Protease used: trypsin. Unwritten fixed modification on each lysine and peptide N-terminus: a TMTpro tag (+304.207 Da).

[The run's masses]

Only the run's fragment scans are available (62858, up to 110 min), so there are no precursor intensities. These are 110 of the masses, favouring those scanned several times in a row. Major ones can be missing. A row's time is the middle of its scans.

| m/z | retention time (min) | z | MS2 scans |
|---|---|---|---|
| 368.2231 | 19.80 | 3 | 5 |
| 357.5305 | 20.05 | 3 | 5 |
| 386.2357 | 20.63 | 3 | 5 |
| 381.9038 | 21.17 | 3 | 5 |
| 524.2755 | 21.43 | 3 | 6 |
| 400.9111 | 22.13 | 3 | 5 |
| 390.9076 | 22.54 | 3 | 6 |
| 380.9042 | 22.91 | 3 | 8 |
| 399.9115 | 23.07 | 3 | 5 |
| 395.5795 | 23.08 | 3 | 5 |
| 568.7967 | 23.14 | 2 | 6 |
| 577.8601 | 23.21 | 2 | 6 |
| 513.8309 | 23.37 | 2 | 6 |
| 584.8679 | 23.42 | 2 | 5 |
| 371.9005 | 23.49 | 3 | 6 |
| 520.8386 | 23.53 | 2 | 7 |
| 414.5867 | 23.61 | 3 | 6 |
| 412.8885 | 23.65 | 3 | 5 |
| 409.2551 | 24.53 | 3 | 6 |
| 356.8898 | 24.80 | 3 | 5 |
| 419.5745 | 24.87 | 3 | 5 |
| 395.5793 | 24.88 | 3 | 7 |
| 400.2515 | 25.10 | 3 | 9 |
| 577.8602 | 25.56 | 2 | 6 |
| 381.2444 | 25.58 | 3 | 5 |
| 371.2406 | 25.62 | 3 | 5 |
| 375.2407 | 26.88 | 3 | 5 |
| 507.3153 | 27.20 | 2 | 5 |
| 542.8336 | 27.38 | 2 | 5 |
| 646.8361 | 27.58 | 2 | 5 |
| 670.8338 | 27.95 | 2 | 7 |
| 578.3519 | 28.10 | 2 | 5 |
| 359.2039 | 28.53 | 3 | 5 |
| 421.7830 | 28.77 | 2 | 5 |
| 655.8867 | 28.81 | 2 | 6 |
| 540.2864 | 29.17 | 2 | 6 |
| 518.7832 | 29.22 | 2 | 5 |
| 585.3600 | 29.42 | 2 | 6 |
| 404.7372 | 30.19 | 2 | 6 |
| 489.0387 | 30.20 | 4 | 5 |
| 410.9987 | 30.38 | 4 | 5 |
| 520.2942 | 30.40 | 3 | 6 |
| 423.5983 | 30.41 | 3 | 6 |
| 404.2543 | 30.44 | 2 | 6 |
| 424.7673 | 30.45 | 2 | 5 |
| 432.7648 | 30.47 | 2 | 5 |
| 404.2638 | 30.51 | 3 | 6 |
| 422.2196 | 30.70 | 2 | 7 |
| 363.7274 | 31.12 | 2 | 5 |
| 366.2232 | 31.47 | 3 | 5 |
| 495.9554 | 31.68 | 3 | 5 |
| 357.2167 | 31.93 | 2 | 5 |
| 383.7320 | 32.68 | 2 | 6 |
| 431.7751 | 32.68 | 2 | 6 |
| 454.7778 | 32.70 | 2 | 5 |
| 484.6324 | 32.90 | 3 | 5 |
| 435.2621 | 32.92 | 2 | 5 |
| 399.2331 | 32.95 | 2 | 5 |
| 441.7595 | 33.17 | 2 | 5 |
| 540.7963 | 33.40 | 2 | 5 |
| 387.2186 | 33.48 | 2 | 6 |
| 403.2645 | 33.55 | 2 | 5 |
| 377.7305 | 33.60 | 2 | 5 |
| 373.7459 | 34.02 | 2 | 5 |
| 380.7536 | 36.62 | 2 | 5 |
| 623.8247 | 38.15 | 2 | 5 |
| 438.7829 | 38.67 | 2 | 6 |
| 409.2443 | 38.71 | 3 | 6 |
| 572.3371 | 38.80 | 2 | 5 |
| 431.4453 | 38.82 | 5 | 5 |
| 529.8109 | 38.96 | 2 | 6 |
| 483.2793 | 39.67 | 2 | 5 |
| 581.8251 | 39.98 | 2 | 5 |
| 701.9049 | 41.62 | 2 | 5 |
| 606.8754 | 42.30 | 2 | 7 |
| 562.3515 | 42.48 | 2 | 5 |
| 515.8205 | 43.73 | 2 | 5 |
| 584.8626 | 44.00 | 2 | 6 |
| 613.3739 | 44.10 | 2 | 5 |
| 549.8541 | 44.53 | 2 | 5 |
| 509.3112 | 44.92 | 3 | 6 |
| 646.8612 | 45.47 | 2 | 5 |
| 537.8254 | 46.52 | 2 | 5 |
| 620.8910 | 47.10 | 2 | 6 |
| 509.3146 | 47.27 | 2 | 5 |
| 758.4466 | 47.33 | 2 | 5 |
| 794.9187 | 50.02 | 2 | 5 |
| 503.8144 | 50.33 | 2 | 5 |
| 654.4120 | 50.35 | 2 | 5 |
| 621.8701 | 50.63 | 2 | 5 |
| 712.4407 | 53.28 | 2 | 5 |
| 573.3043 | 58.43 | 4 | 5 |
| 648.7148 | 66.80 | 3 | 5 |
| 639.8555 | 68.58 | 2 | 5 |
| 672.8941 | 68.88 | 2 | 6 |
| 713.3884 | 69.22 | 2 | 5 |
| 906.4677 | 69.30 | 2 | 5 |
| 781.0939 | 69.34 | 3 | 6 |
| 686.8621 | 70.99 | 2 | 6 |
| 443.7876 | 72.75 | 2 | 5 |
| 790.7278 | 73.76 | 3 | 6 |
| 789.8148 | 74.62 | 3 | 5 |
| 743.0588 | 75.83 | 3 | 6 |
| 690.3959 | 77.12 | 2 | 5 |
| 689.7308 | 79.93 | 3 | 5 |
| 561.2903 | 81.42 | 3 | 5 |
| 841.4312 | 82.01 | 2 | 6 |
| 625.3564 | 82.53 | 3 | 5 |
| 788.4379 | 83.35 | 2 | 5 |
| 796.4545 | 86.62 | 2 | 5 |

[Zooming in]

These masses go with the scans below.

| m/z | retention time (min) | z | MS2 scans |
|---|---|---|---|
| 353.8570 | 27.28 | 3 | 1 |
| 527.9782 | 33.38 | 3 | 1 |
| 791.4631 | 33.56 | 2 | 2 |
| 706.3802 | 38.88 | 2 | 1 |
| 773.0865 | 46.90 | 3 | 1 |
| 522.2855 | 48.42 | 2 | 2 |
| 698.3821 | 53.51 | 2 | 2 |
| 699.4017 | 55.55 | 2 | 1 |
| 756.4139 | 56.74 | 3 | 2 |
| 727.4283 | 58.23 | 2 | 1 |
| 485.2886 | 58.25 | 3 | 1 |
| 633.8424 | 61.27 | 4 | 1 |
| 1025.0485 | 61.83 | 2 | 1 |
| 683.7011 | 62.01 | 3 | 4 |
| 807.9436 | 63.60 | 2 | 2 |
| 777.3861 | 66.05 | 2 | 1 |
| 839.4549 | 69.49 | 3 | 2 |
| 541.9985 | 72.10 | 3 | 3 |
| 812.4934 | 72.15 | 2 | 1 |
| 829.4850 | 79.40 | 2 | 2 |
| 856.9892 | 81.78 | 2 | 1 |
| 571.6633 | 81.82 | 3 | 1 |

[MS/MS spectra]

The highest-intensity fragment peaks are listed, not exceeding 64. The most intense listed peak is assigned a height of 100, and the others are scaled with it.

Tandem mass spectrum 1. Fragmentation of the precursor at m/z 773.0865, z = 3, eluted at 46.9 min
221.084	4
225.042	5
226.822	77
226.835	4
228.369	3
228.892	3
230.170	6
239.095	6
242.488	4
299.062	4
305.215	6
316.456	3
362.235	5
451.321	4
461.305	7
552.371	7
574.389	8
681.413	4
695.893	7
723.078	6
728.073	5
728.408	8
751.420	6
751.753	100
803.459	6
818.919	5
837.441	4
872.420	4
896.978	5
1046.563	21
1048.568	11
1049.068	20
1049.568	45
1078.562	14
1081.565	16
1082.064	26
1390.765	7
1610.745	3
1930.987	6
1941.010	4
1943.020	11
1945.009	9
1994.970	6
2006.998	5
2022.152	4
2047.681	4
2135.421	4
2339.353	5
Proposed peptide: GVIYQGREPNM(ox)AETK [high]
Marked peaks: y1 451.32 | y2 552.37 | y3 681.41 | y12++ 872.42 | b1 362.24 | b2 461.31 | b3 574.39 | b12++ 818.92 | p-CH4SO+++ 751.75 | intact tag 305.22

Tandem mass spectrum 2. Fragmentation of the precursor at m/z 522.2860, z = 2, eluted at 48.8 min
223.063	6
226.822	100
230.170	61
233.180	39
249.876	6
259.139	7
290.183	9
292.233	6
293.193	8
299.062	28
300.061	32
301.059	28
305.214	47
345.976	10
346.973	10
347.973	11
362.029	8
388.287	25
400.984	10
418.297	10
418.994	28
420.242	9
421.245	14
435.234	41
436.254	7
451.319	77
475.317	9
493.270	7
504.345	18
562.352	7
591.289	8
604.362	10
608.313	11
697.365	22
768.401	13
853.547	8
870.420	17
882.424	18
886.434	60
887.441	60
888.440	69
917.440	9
Proposed peptide: MGFGATR [high]
Marked peaks: y6 608.31 | b1 436.25 | b2 493.27 | b4 697.37 | b5 768.40 | y2-NH3 259.14 | y6-NH3 591.29 | intact tag 305.21

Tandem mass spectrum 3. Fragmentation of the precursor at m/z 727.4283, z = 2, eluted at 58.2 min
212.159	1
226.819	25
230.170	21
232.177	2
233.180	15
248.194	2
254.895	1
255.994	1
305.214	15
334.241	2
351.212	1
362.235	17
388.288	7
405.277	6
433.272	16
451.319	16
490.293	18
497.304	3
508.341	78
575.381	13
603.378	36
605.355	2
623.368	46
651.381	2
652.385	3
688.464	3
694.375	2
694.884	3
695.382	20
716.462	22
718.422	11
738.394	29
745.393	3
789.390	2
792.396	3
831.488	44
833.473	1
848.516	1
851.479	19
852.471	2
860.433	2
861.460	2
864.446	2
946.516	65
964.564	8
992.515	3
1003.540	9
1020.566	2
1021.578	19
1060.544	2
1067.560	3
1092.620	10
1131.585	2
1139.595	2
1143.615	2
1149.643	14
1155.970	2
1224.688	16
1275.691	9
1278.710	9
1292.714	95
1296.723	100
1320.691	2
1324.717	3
Proposed peptide: GAGLLDDGK [very high]
Marked peaks: y1 451.32 | y2 508.34 | y3 623.37 | y4 738.39 | y5 851.48 | y6 964.56 | y7 1021.58 | y8 1092.62 | b1 362.24 | b2 433.27 | b3 490.29 | b4 603.38 | b5 716.46 | b6 831.49 | b7 946.52 | b8 1003.54 | y3-H2O 605.36 | y5-H2O 833.47 | a1 334.24 | a2 405.28 | a4 575.38 | a5 688.46 | p-H2O++ 718.42 | intact tag 305.21

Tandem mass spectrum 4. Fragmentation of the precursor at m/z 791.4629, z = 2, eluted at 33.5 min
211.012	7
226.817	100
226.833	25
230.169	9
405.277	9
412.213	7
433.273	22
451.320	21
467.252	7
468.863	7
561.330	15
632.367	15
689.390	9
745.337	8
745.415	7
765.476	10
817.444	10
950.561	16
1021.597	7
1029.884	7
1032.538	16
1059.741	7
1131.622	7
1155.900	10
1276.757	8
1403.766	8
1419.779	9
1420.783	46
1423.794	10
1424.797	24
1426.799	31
Proposed peptide: QQAGQSQVK [very high]
Marked peaks: y1 451.32 | y4 765.48 | y6 950.56 | y7 1021.60 | b1 433.27 | b2 561.33 | b3 632.37 | b4 689.39 | b5 817.44 | b7 1032.54 | a1 405.28

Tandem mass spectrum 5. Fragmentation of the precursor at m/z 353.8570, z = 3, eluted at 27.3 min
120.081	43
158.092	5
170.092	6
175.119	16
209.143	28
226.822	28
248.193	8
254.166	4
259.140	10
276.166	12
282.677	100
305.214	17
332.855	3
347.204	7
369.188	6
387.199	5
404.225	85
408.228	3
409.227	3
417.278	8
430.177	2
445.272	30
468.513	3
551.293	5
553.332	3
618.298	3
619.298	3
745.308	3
Proposed peptide: M(ox)GFGATR [very high]
Marked peaks: y1 175.12 | y2 276.17 | y3 347.20 | y4 404.23 | y5 551.29 | y1-NH3 158.09 | y2-NH3 259.14 | y4-NH3 387.20 | b2-CH4SO 445.27 | immonium F 120.08 | intact tag 305.21

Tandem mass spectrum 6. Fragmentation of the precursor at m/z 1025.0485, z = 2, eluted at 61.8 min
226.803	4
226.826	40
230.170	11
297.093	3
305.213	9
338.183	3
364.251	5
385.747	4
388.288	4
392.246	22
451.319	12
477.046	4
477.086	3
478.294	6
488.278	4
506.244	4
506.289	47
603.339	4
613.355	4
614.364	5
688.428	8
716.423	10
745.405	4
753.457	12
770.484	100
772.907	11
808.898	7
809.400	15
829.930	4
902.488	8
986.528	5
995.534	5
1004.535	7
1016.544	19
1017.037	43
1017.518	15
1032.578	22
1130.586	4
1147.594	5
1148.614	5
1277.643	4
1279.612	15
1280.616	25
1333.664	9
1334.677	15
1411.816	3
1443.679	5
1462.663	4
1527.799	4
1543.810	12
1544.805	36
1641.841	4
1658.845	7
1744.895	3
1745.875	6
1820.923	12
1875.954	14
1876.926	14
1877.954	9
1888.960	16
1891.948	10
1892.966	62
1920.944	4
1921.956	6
Proposed peptide: SNPLGEDFDYRK [very high]
Marked peaks: y1 451.32 | y3 770.48 | y5 1032.58 | y6 1147.59 | y8 1333.66 | y10 1543.81 | b1 392.25 | b2 506.29 | b3 603.34 | b4 716.42 | b6 902.49 | b7 1017.52 | b9 1279.61 | y3-NH3 753.46 | y6-NH3 1130.59 | b2-H2O 488.28 | a1 364.25 | a2 478.29 | a4 688.43 | p-NH3++ 1016.54 | intact tag 305.21 | p-NH3++ isotope 1017.04 | y8 isotope 1334.68

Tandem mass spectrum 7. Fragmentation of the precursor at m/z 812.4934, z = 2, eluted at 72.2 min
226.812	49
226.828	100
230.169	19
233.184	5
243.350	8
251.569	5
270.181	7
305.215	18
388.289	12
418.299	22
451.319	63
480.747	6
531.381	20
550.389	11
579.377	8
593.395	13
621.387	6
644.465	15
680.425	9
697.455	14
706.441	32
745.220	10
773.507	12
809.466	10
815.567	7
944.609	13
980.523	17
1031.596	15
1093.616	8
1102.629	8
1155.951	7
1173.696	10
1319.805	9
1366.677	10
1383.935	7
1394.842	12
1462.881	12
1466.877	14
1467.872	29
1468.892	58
Proposed peptide: LLIEEEAAK [very high]
Marked peaks: y1 451.32 | y3 593.40 | y6 980.52 | y7 1093.62 | b1 418.30 | b2 531.38 | b3 644.47 | b4 773.51 | b6 1031.60 | b7 1102.63 | intact tag 305.22

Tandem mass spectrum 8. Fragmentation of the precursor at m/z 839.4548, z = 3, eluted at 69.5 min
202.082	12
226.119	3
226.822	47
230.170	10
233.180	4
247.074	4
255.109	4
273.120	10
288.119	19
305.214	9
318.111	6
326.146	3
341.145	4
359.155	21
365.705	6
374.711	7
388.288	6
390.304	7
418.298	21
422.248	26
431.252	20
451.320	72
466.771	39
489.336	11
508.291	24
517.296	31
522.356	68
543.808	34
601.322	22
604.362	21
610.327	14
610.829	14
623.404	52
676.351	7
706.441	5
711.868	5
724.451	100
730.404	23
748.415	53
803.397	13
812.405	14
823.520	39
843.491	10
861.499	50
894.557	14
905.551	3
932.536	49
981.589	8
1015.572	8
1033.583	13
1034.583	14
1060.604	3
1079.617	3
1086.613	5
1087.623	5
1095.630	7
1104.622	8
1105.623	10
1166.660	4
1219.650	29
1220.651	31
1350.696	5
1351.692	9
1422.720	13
Proposed peptide: IADGSIATADMANSAVTTAK [very high]
Marked peaks: y1 451.32 | y2 522.36 | y3 623.40 | y4 724.45 | y5 823.52 | y6 894.56 | y7 981.59 | y8 1095.63 | y9 1166.66 | b1 418.30 | b2 489.34 | b3 604.36 | b5 748.42 | b6 861.50 | b7 932.54 | b8 1033.58 | b9 1104.62 | b10 1219.65 | b11 1350.70 | y4-H2O 706.44 | b5-H2O 730.40 | b6-H2O 843.49 | b8-H2O 1015.57 | b9-H2O 1086.61 | a1 390.30 | int. NS 202.08 | int. DM 247.07 | int. ANS-H2O 255.11 | int. ANS 273.12 | int. TAD 288.12 | int. ADM 318.11 | int. ATAD 359.16 | intact tag 305.21 | b8 isotope 1034.58 | b9-H2O isotope 1087.62 | b9 isotope 1105.62 | b10 isotope 1220.65

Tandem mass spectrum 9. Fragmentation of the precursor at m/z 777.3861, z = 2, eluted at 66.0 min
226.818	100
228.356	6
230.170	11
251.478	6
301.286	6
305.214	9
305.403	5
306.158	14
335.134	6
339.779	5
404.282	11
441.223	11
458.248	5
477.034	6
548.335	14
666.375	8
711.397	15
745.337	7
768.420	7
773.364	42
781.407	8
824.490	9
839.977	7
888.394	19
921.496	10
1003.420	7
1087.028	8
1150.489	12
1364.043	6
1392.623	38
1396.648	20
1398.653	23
Proposed peptide: VFDDGNGSPWR [high]
Marked peaks: y3 458.25 | y7 773.36 | y8 888.39 | y9 1003.42 | y10 1150.49 | b1 404.28 | b3 666.38 | b4 781.41 | y3-NH3 441.22 | intact tag 305.21

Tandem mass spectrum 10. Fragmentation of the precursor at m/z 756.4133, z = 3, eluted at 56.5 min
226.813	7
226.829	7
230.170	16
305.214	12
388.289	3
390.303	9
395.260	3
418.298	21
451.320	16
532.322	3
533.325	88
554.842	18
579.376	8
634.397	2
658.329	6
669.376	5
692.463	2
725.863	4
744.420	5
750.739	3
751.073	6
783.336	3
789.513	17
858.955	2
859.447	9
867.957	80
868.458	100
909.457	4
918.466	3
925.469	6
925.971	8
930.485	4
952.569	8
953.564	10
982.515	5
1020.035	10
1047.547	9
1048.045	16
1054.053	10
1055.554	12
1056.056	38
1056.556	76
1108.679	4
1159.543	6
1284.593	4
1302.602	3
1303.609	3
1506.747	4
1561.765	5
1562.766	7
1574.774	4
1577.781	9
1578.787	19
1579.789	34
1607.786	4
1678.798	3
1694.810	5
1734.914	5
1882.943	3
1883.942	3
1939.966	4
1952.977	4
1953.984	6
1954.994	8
Proposed peptide: IDPNGENDRYPLQK [very high]
Marked peaks: y1 451.32 | y2 579.38 | y3 692.46 | y4 789.51 | y4++ 395.26 | y5 952.57 | y6 1108.68 | y6++ 554.84 | y8++ 669.38 | y12 1734.91 | y12++ 867.96 | y13++ 925.47 | b1 418.30 | b2 533.33 | b4 744.42 | b6 930.49 | b8 1159.54 | b9++ 658.33 | y12-H2O++ 858.96 | y12-NH3++ 859.45 | a1 390.30 | p-NH3+++ 750.74 | intact tag 305.21 | p-NH3+++ isotope 751.07 | y12++ isotope 868.46 | y13++ isotope 925.97

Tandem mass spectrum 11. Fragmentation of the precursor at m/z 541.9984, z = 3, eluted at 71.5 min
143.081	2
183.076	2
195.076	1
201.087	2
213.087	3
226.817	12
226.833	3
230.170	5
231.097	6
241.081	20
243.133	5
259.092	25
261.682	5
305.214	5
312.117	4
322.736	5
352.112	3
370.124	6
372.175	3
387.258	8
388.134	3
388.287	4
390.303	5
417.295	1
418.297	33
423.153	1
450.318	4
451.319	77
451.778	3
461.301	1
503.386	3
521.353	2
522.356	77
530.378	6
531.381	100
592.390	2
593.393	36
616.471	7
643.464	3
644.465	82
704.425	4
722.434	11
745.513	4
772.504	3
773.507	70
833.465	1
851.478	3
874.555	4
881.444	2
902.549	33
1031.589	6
The same neutral mass as scan 7, in a different charge state. Recurring here: that scan's b1, b2, b3, b4, b6, y1 and y3.
Proposed peptide: LLIEEEAAK [very high]
Marked peaks: y1 451.32 | y2 522.36 | y2++ 261.68 | y3 593.39 | y4 722.43 | y5 851.48 | b1 418.30 | b2 531.38 | b3 644.47 | b4 773.51 | b5 902.55 | b6 1031.59 | y4-H2O 704.43 | y5-H2O 833.47 | a1 390.30 | a2 503.39 | a3 616.47 | a4 745.51 | a5 874.56 | int. AA 143.08 | int. EA-H2O 183.08 | int. EA 201.09 | int. EE-CO 231.10 | int. EE-H2O 241.08 | int. IE 243.13 | int. EE 259.09 | int. EEE-H2O 370.12 | int. IEE 372.18 | int. EEE 388.13 | intact tag 305.21

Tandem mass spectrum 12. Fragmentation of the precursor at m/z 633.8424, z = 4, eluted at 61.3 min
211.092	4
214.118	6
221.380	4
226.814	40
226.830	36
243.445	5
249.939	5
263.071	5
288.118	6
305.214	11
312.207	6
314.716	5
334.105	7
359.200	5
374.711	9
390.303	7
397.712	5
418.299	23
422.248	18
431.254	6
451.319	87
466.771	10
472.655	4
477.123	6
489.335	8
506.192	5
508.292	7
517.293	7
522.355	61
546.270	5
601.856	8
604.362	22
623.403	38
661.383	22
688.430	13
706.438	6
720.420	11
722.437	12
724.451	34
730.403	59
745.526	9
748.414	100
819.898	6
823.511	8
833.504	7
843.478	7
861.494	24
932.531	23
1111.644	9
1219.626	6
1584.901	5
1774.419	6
Against scan 8, this peptide measures about 16.00 Da heavier. Recurring here: scan 8's b5, b6, b7, y1, y2, y3, y4 and y5.
Proposed peptide: IADGSIATADM(ox)ANSAVTTAK [very high]
Marked peaks: y1 451.32 | y2 522.36 | y3 623.40 | y3++ 312.21 | y4 724.45 | y5 823.51 | b1 418.30 | b2 489.34 | b3 604.36 | b4 661.38 | b5 748.41 | b6 861.49 | b7 932.53 | y4-H2O 706.44 | b5-H2O 730.40 | a1 390.30 | a5 720.42 | a6 833.50 | int. DM(ox) 263.07 | int. TAD 288.12 | int. ADM(ox) 334.11 | intact tag 305.21

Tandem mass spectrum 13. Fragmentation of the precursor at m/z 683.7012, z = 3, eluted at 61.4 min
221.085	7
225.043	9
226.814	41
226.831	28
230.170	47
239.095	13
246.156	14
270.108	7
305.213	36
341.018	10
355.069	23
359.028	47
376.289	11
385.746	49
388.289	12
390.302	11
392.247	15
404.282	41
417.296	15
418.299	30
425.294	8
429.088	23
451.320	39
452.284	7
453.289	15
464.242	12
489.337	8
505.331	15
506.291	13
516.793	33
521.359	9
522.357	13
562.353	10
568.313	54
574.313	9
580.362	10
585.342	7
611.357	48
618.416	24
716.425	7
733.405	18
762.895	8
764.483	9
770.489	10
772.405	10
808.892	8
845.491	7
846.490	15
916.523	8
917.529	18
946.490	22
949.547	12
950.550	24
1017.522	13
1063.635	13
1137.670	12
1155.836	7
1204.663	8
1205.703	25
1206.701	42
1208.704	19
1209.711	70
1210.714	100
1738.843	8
The same neutral mass as scan 6, at another charge and at about the same time. Shared peaks include scan 6's b1, b2, b4, b7, y1 and y3.
Proposed peptide: SNPLGEDFDYRK [very high]
Marked peaks: y1 451.32 | y3 770.49 | y3++ 385.75 | y5++ 516.79 | y6++ 574.31 | y10++ 772.41 | b1 392.25 | b2 506.29 | b4 716.43 | b7 1017.52 | b3-H2O 585.34 | intact tag 305.21

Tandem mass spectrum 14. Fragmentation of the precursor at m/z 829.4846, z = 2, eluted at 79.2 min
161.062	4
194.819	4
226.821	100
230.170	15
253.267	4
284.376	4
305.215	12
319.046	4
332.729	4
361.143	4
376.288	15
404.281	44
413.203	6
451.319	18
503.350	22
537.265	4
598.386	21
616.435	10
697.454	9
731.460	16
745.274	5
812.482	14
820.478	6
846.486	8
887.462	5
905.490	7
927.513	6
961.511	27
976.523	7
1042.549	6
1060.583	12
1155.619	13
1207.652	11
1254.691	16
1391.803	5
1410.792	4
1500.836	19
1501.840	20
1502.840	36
Proposed peptide: VVLDDDVFK [very high]
Marked peaks: y1 451.32 | y2 598.39 | y3 697.45 | y4 812.48 | y5 927.51 | y7 1155.62 | y8 1254.69 | b1 404.28 | b2 503.35 | b3 616.44 | b4 731.46 | b5 846.49 | b6 961.51 | b7 1060.58 | b8 1207.65 | a1 376.29 | p-H2O++ 820.48 | intact tag 305.22

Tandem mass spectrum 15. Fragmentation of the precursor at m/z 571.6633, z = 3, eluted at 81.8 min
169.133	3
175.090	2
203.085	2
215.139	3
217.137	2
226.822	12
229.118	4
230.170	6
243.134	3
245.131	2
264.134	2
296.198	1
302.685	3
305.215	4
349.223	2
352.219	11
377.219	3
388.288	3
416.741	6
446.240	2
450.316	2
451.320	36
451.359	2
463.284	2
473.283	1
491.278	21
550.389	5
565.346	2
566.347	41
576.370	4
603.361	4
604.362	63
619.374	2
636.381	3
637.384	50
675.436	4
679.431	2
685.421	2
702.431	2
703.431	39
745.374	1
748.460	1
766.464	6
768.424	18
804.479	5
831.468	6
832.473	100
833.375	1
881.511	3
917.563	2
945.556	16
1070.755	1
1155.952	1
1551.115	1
Proposed peptide: GELVELMADK [very high]
Marked peaks: y1 451.32 | y2 566.35 | y3 637.38 | y4 768.42 | y5 881.51 | b2 491.28 | b3 604.36 | b4 703.43 | b5 832.47 | b6 945.56 | y3-H2O 619.37 | b4-H2O 685.42 | a2 463.28 | a3 576.37 | a4 675.44 | a5 804.48 | a6 917.56 | int. MA-CO 175.09 | int. MA 203.09 | int. EL-CO 215.14 | int. LM-CO 217.14 | int. VE 229.12 | int. EL 243.13 | int. LM 245.13 | intact tag 305.22

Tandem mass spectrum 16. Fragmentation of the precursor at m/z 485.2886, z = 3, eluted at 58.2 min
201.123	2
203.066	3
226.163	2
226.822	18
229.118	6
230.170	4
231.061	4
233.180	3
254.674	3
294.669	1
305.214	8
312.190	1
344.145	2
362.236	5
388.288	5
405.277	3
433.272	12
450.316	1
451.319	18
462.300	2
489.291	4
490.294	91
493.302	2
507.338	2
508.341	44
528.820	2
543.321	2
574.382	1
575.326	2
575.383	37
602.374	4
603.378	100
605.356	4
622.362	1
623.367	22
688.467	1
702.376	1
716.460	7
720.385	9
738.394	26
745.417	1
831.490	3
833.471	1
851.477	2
The same neutral mass as scan 3, at another charge and at about the same time. The peaks in common include that scan's b4, b5, b6, y1, y2, y3, y4 and y5.
Proposed peptide: GAGLLDDGK [very high]
Marked peaks: y1 451.32 | y1++ 226.16 | y2 508.34 | y2++ 254.67 | y3 623.37 | y3++ 312.19 | y4 738.39 | y5 851.48 | b1 362.24 | b2 433.27 | b3 490.29 | b4 603.38 | b5 716.46 | b6 831.49 | y3-H2O 605.36 | y4-H2O 720.39 | y5-H2O 833.47 | a2 405.28 | a3 462.30 | a4 575.38 | a5 688.47 | int. LD-CO 201.12 | int. DD-CO 203.07 | int. LD 229.12 | int. DD 231.06 | int. LDD 344.15 | intact tag 305.21

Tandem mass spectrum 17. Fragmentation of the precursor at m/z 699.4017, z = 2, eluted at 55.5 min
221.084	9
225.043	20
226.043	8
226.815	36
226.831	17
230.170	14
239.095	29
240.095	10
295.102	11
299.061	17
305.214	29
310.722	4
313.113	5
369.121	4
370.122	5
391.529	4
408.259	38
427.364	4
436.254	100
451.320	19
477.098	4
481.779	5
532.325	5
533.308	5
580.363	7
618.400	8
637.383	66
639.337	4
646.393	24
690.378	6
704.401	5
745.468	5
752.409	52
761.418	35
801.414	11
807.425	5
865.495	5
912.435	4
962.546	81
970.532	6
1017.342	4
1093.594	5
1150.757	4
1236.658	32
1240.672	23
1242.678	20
Proposed peptide: MPIN(deam)GEK [very high]
Marked peaks: y1 451.32 | y2 580.36 | y3 637.38 | y4 752.41 | y5 865.50 | y6 962.55 | y6++ 481.78 | b1 436.25 | b2 533.31 | b3 646.39 | b4 761.42 | b5-NH3 801.41 | a1 408.26 | a3 618.40 | intact tag 305.21

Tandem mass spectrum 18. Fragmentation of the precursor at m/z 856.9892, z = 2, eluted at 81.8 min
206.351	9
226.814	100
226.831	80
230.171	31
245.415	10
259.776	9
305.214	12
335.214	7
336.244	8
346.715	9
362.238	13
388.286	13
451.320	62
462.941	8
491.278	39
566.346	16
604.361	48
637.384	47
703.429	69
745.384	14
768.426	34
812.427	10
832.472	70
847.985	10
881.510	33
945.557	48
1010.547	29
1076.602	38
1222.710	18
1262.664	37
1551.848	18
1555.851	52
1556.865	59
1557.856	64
The same neutral mass as scan 15, at another charge and at about the same time. Recurring here: that scan's b4, b5, b6, y1, y2, y3, y4 and y5.
Proposed peptide: GELVELMADK [very high]
Marked peaks: y1 451.32 | y2 566.35 | y3 637.38 | y4 768.43 | y5 881.51 | y6 1010.55 | y8 1222.71 | b1 362.24 | b2 491.28 | b3 604.36 | b4 703.43 | b5 832.47 | b6 945.56 | b7 1076.60 | b9 1262.66 | p-H2O++ 847.99 | intact tag 305.21

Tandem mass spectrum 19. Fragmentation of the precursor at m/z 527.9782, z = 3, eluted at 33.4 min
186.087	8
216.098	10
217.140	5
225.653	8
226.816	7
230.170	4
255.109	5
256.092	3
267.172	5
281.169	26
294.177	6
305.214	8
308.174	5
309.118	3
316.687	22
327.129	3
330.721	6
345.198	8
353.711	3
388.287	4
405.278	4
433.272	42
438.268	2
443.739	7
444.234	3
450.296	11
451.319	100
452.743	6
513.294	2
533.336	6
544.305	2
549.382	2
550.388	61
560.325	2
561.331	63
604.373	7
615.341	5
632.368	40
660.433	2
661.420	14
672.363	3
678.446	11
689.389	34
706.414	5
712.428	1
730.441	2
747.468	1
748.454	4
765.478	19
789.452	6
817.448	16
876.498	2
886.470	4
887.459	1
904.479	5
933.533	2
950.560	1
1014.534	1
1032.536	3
The same neutral mass as scan 4, in a different charge state and at about the same time. The peaks in common include that scan's b2, b3, b4, b5, b7, y1, y4 and y6.
Proposed peptide: QQAGQSQVK [very high]
Marked peaks: y1 451.32 | y2 550.39 | y3 678.45 | y4 765.48 | y6 950.56 | b1 433.27 | b2 561.33 | b3 632.37 | b4 689.39 | b5 817.45 | b6 904.48 | b7 1032.54 | y3-H2O 660.43 | y3-NH3 661.42 | y4-H2O 747.47 | y4-NH3 748.45 | y5-H2O++ 438.27 | y6-NH3 933.53 | b2-NH3 544.31 | b3-NH3 615.34 | b4-NH3 672.36 | b6-H2O 886.47 | b6-NH3 887.46 | b7-H2O 1014.53 | a1 405.28 | a2 533.34 | a3 604.37 | a5 789.45 | int. GQ 186.09 | int. QS 216.10 | intact tag 305.21

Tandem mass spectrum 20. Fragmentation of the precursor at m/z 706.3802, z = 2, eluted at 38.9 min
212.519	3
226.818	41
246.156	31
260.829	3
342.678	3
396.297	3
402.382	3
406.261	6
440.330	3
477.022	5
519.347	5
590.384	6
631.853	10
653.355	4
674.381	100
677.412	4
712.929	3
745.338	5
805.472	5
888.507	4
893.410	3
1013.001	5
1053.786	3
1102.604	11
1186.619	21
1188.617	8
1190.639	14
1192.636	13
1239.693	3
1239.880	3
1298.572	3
Proposed peptide: TIASQM(ox)VDAR [very high]
Marked peaks: y2 246.16 | y8 893.41 | b1 406.26 | b2 519.35 | b3 590.38 | b4 677.41 | b5 805.47 | b6-CH4SO 888.51 | b8-CH4SO 1102.60 | p-CH4SO++ 674.38

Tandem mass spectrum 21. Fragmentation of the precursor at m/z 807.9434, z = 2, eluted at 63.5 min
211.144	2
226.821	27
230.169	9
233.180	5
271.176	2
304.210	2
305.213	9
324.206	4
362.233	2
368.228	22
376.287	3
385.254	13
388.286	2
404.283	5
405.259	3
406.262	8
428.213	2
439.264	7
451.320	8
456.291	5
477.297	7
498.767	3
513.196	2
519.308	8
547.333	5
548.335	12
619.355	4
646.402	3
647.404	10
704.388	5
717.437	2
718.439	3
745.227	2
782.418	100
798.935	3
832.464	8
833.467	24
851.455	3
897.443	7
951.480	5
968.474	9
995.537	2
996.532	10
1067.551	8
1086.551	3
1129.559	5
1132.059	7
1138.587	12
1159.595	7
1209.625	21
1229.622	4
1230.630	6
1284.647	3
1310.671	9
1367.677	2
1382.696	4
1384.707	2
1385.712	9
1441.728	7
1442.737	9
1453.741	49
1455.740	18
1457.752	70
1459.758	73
Proposed peptide: TAAVADYYAPIR [very high]
Marked peaks: y3 385.25 | y4 456.29 | y5 619.36 | y6 782.42 | y7 897.44 | y8 968.47 | y9 1067.55 | y10 1138.59 | y11 1209.63 | b1 406.26 | b2 477.30 | b3 548.34 | b4 647.40 | b5 718.44 | b6 833.47 | b7 996.53 | b8 1159.60 | b9 1230.63 | y2-NH3 271.18 | y3-NH3 368.23 | y4-NH3 439.26 | p-H2O++ 798.94 | int. PI 211.14 | int. ADYY 513.20 | intact tag 305.21

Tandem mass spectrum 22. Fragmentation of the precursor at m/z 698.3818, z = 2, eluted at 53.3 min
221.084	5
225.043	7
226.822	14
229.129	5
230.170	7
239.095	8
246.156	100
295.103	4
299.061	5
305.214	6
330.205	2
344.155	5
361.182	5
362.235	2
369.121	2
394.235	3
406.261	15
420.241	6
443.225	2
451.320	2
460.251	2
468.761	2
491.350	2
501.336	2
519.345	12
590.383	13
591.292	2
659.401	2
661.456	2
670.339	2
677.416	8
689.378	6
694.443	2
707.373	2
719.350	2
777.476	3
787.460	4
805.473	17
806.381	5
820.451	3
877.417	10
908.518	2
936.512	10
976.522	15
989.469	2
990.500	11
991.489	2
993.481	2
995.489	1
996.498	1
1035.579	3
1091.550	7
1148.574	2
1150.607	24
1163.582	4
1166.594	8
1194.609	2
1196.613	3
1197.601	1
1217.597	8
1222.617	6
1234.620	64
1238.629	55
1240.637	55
Relative to scan 20, the neutral mass is about 16.00 Da lighter. Recurring here: scan 20's b1, b2, b3, b4, b5 and y2. Shifted by that mass: scan 20's y8 to 877.42.
Proposed peptide: TIASQMVDAR [very high]
Marked peaks: y2 246.16 | y3 361.18 | y4 460.25 | y5 591.29 | y6 719.35 | y7 806.38 | y8 877.42 | y9 990.50 | b1 406.26 | b2 519.35 | b3 590.38 | b4 677.42 | b5 805.47 | b6 936.51 | b7 1035.58 | b8 1150.61 | y2-NH3 229.13 | y3-NH3 344.16 | y4-NH3 443.23 | b2-H2O 501.34 | b4-H2O 659.40 | b5-H2O 787.46 | a2 491.35 | a5 777.48 | a6 908.52 | p-H2O++ 689.38 | intact tag 305.21

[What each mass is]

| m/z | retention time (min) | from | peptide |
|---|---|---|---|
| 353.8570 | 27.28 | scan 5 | M(ox)GFGATR |
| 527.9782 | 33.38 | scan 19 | QQAGQSQVK |
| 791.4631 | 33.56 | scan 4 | QQAGQSQVK |
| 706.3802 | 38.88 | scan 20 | TIASQM(ox)VDAR |
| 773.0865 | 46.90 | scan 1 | GVIYQGREPNM(ox)AETK |
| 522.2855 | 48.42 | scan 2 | MGFGATR |
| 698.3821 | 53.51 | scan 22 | TIASQMVDAR |
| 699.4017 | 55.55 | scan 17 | MPIN(deam)GEK |
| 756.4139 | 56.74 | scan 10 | IDPNGENDRYPLQK |
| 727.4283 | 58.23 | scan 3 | GAGLLDDGK |
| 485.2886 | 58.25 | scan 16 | GAGLLDDGK |
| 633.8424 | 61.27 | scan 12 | IADGSIATADM(ox)ANSAVTTAK |
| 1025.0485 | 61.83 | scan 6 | SNPLGEDFDYRK |
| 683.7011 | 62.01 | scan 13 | SNPLGEDFDYRK |
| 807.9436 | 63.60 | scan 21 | TAAVADYYAPIR |
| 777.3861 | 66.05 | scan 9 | VFDDGNGSPWR |
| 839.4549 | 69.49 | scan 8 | IADGSIATADMANSAVTTAK |
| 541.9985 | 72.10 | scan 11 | LLIEEEAAK |
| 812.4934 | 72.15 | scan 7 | LLIEEEAAK |
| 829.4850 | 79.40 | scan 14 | VVLDDDVFK |
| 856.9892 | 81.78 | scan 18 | GELVELMADK |
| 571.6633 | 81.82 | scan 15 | GELVELMADK |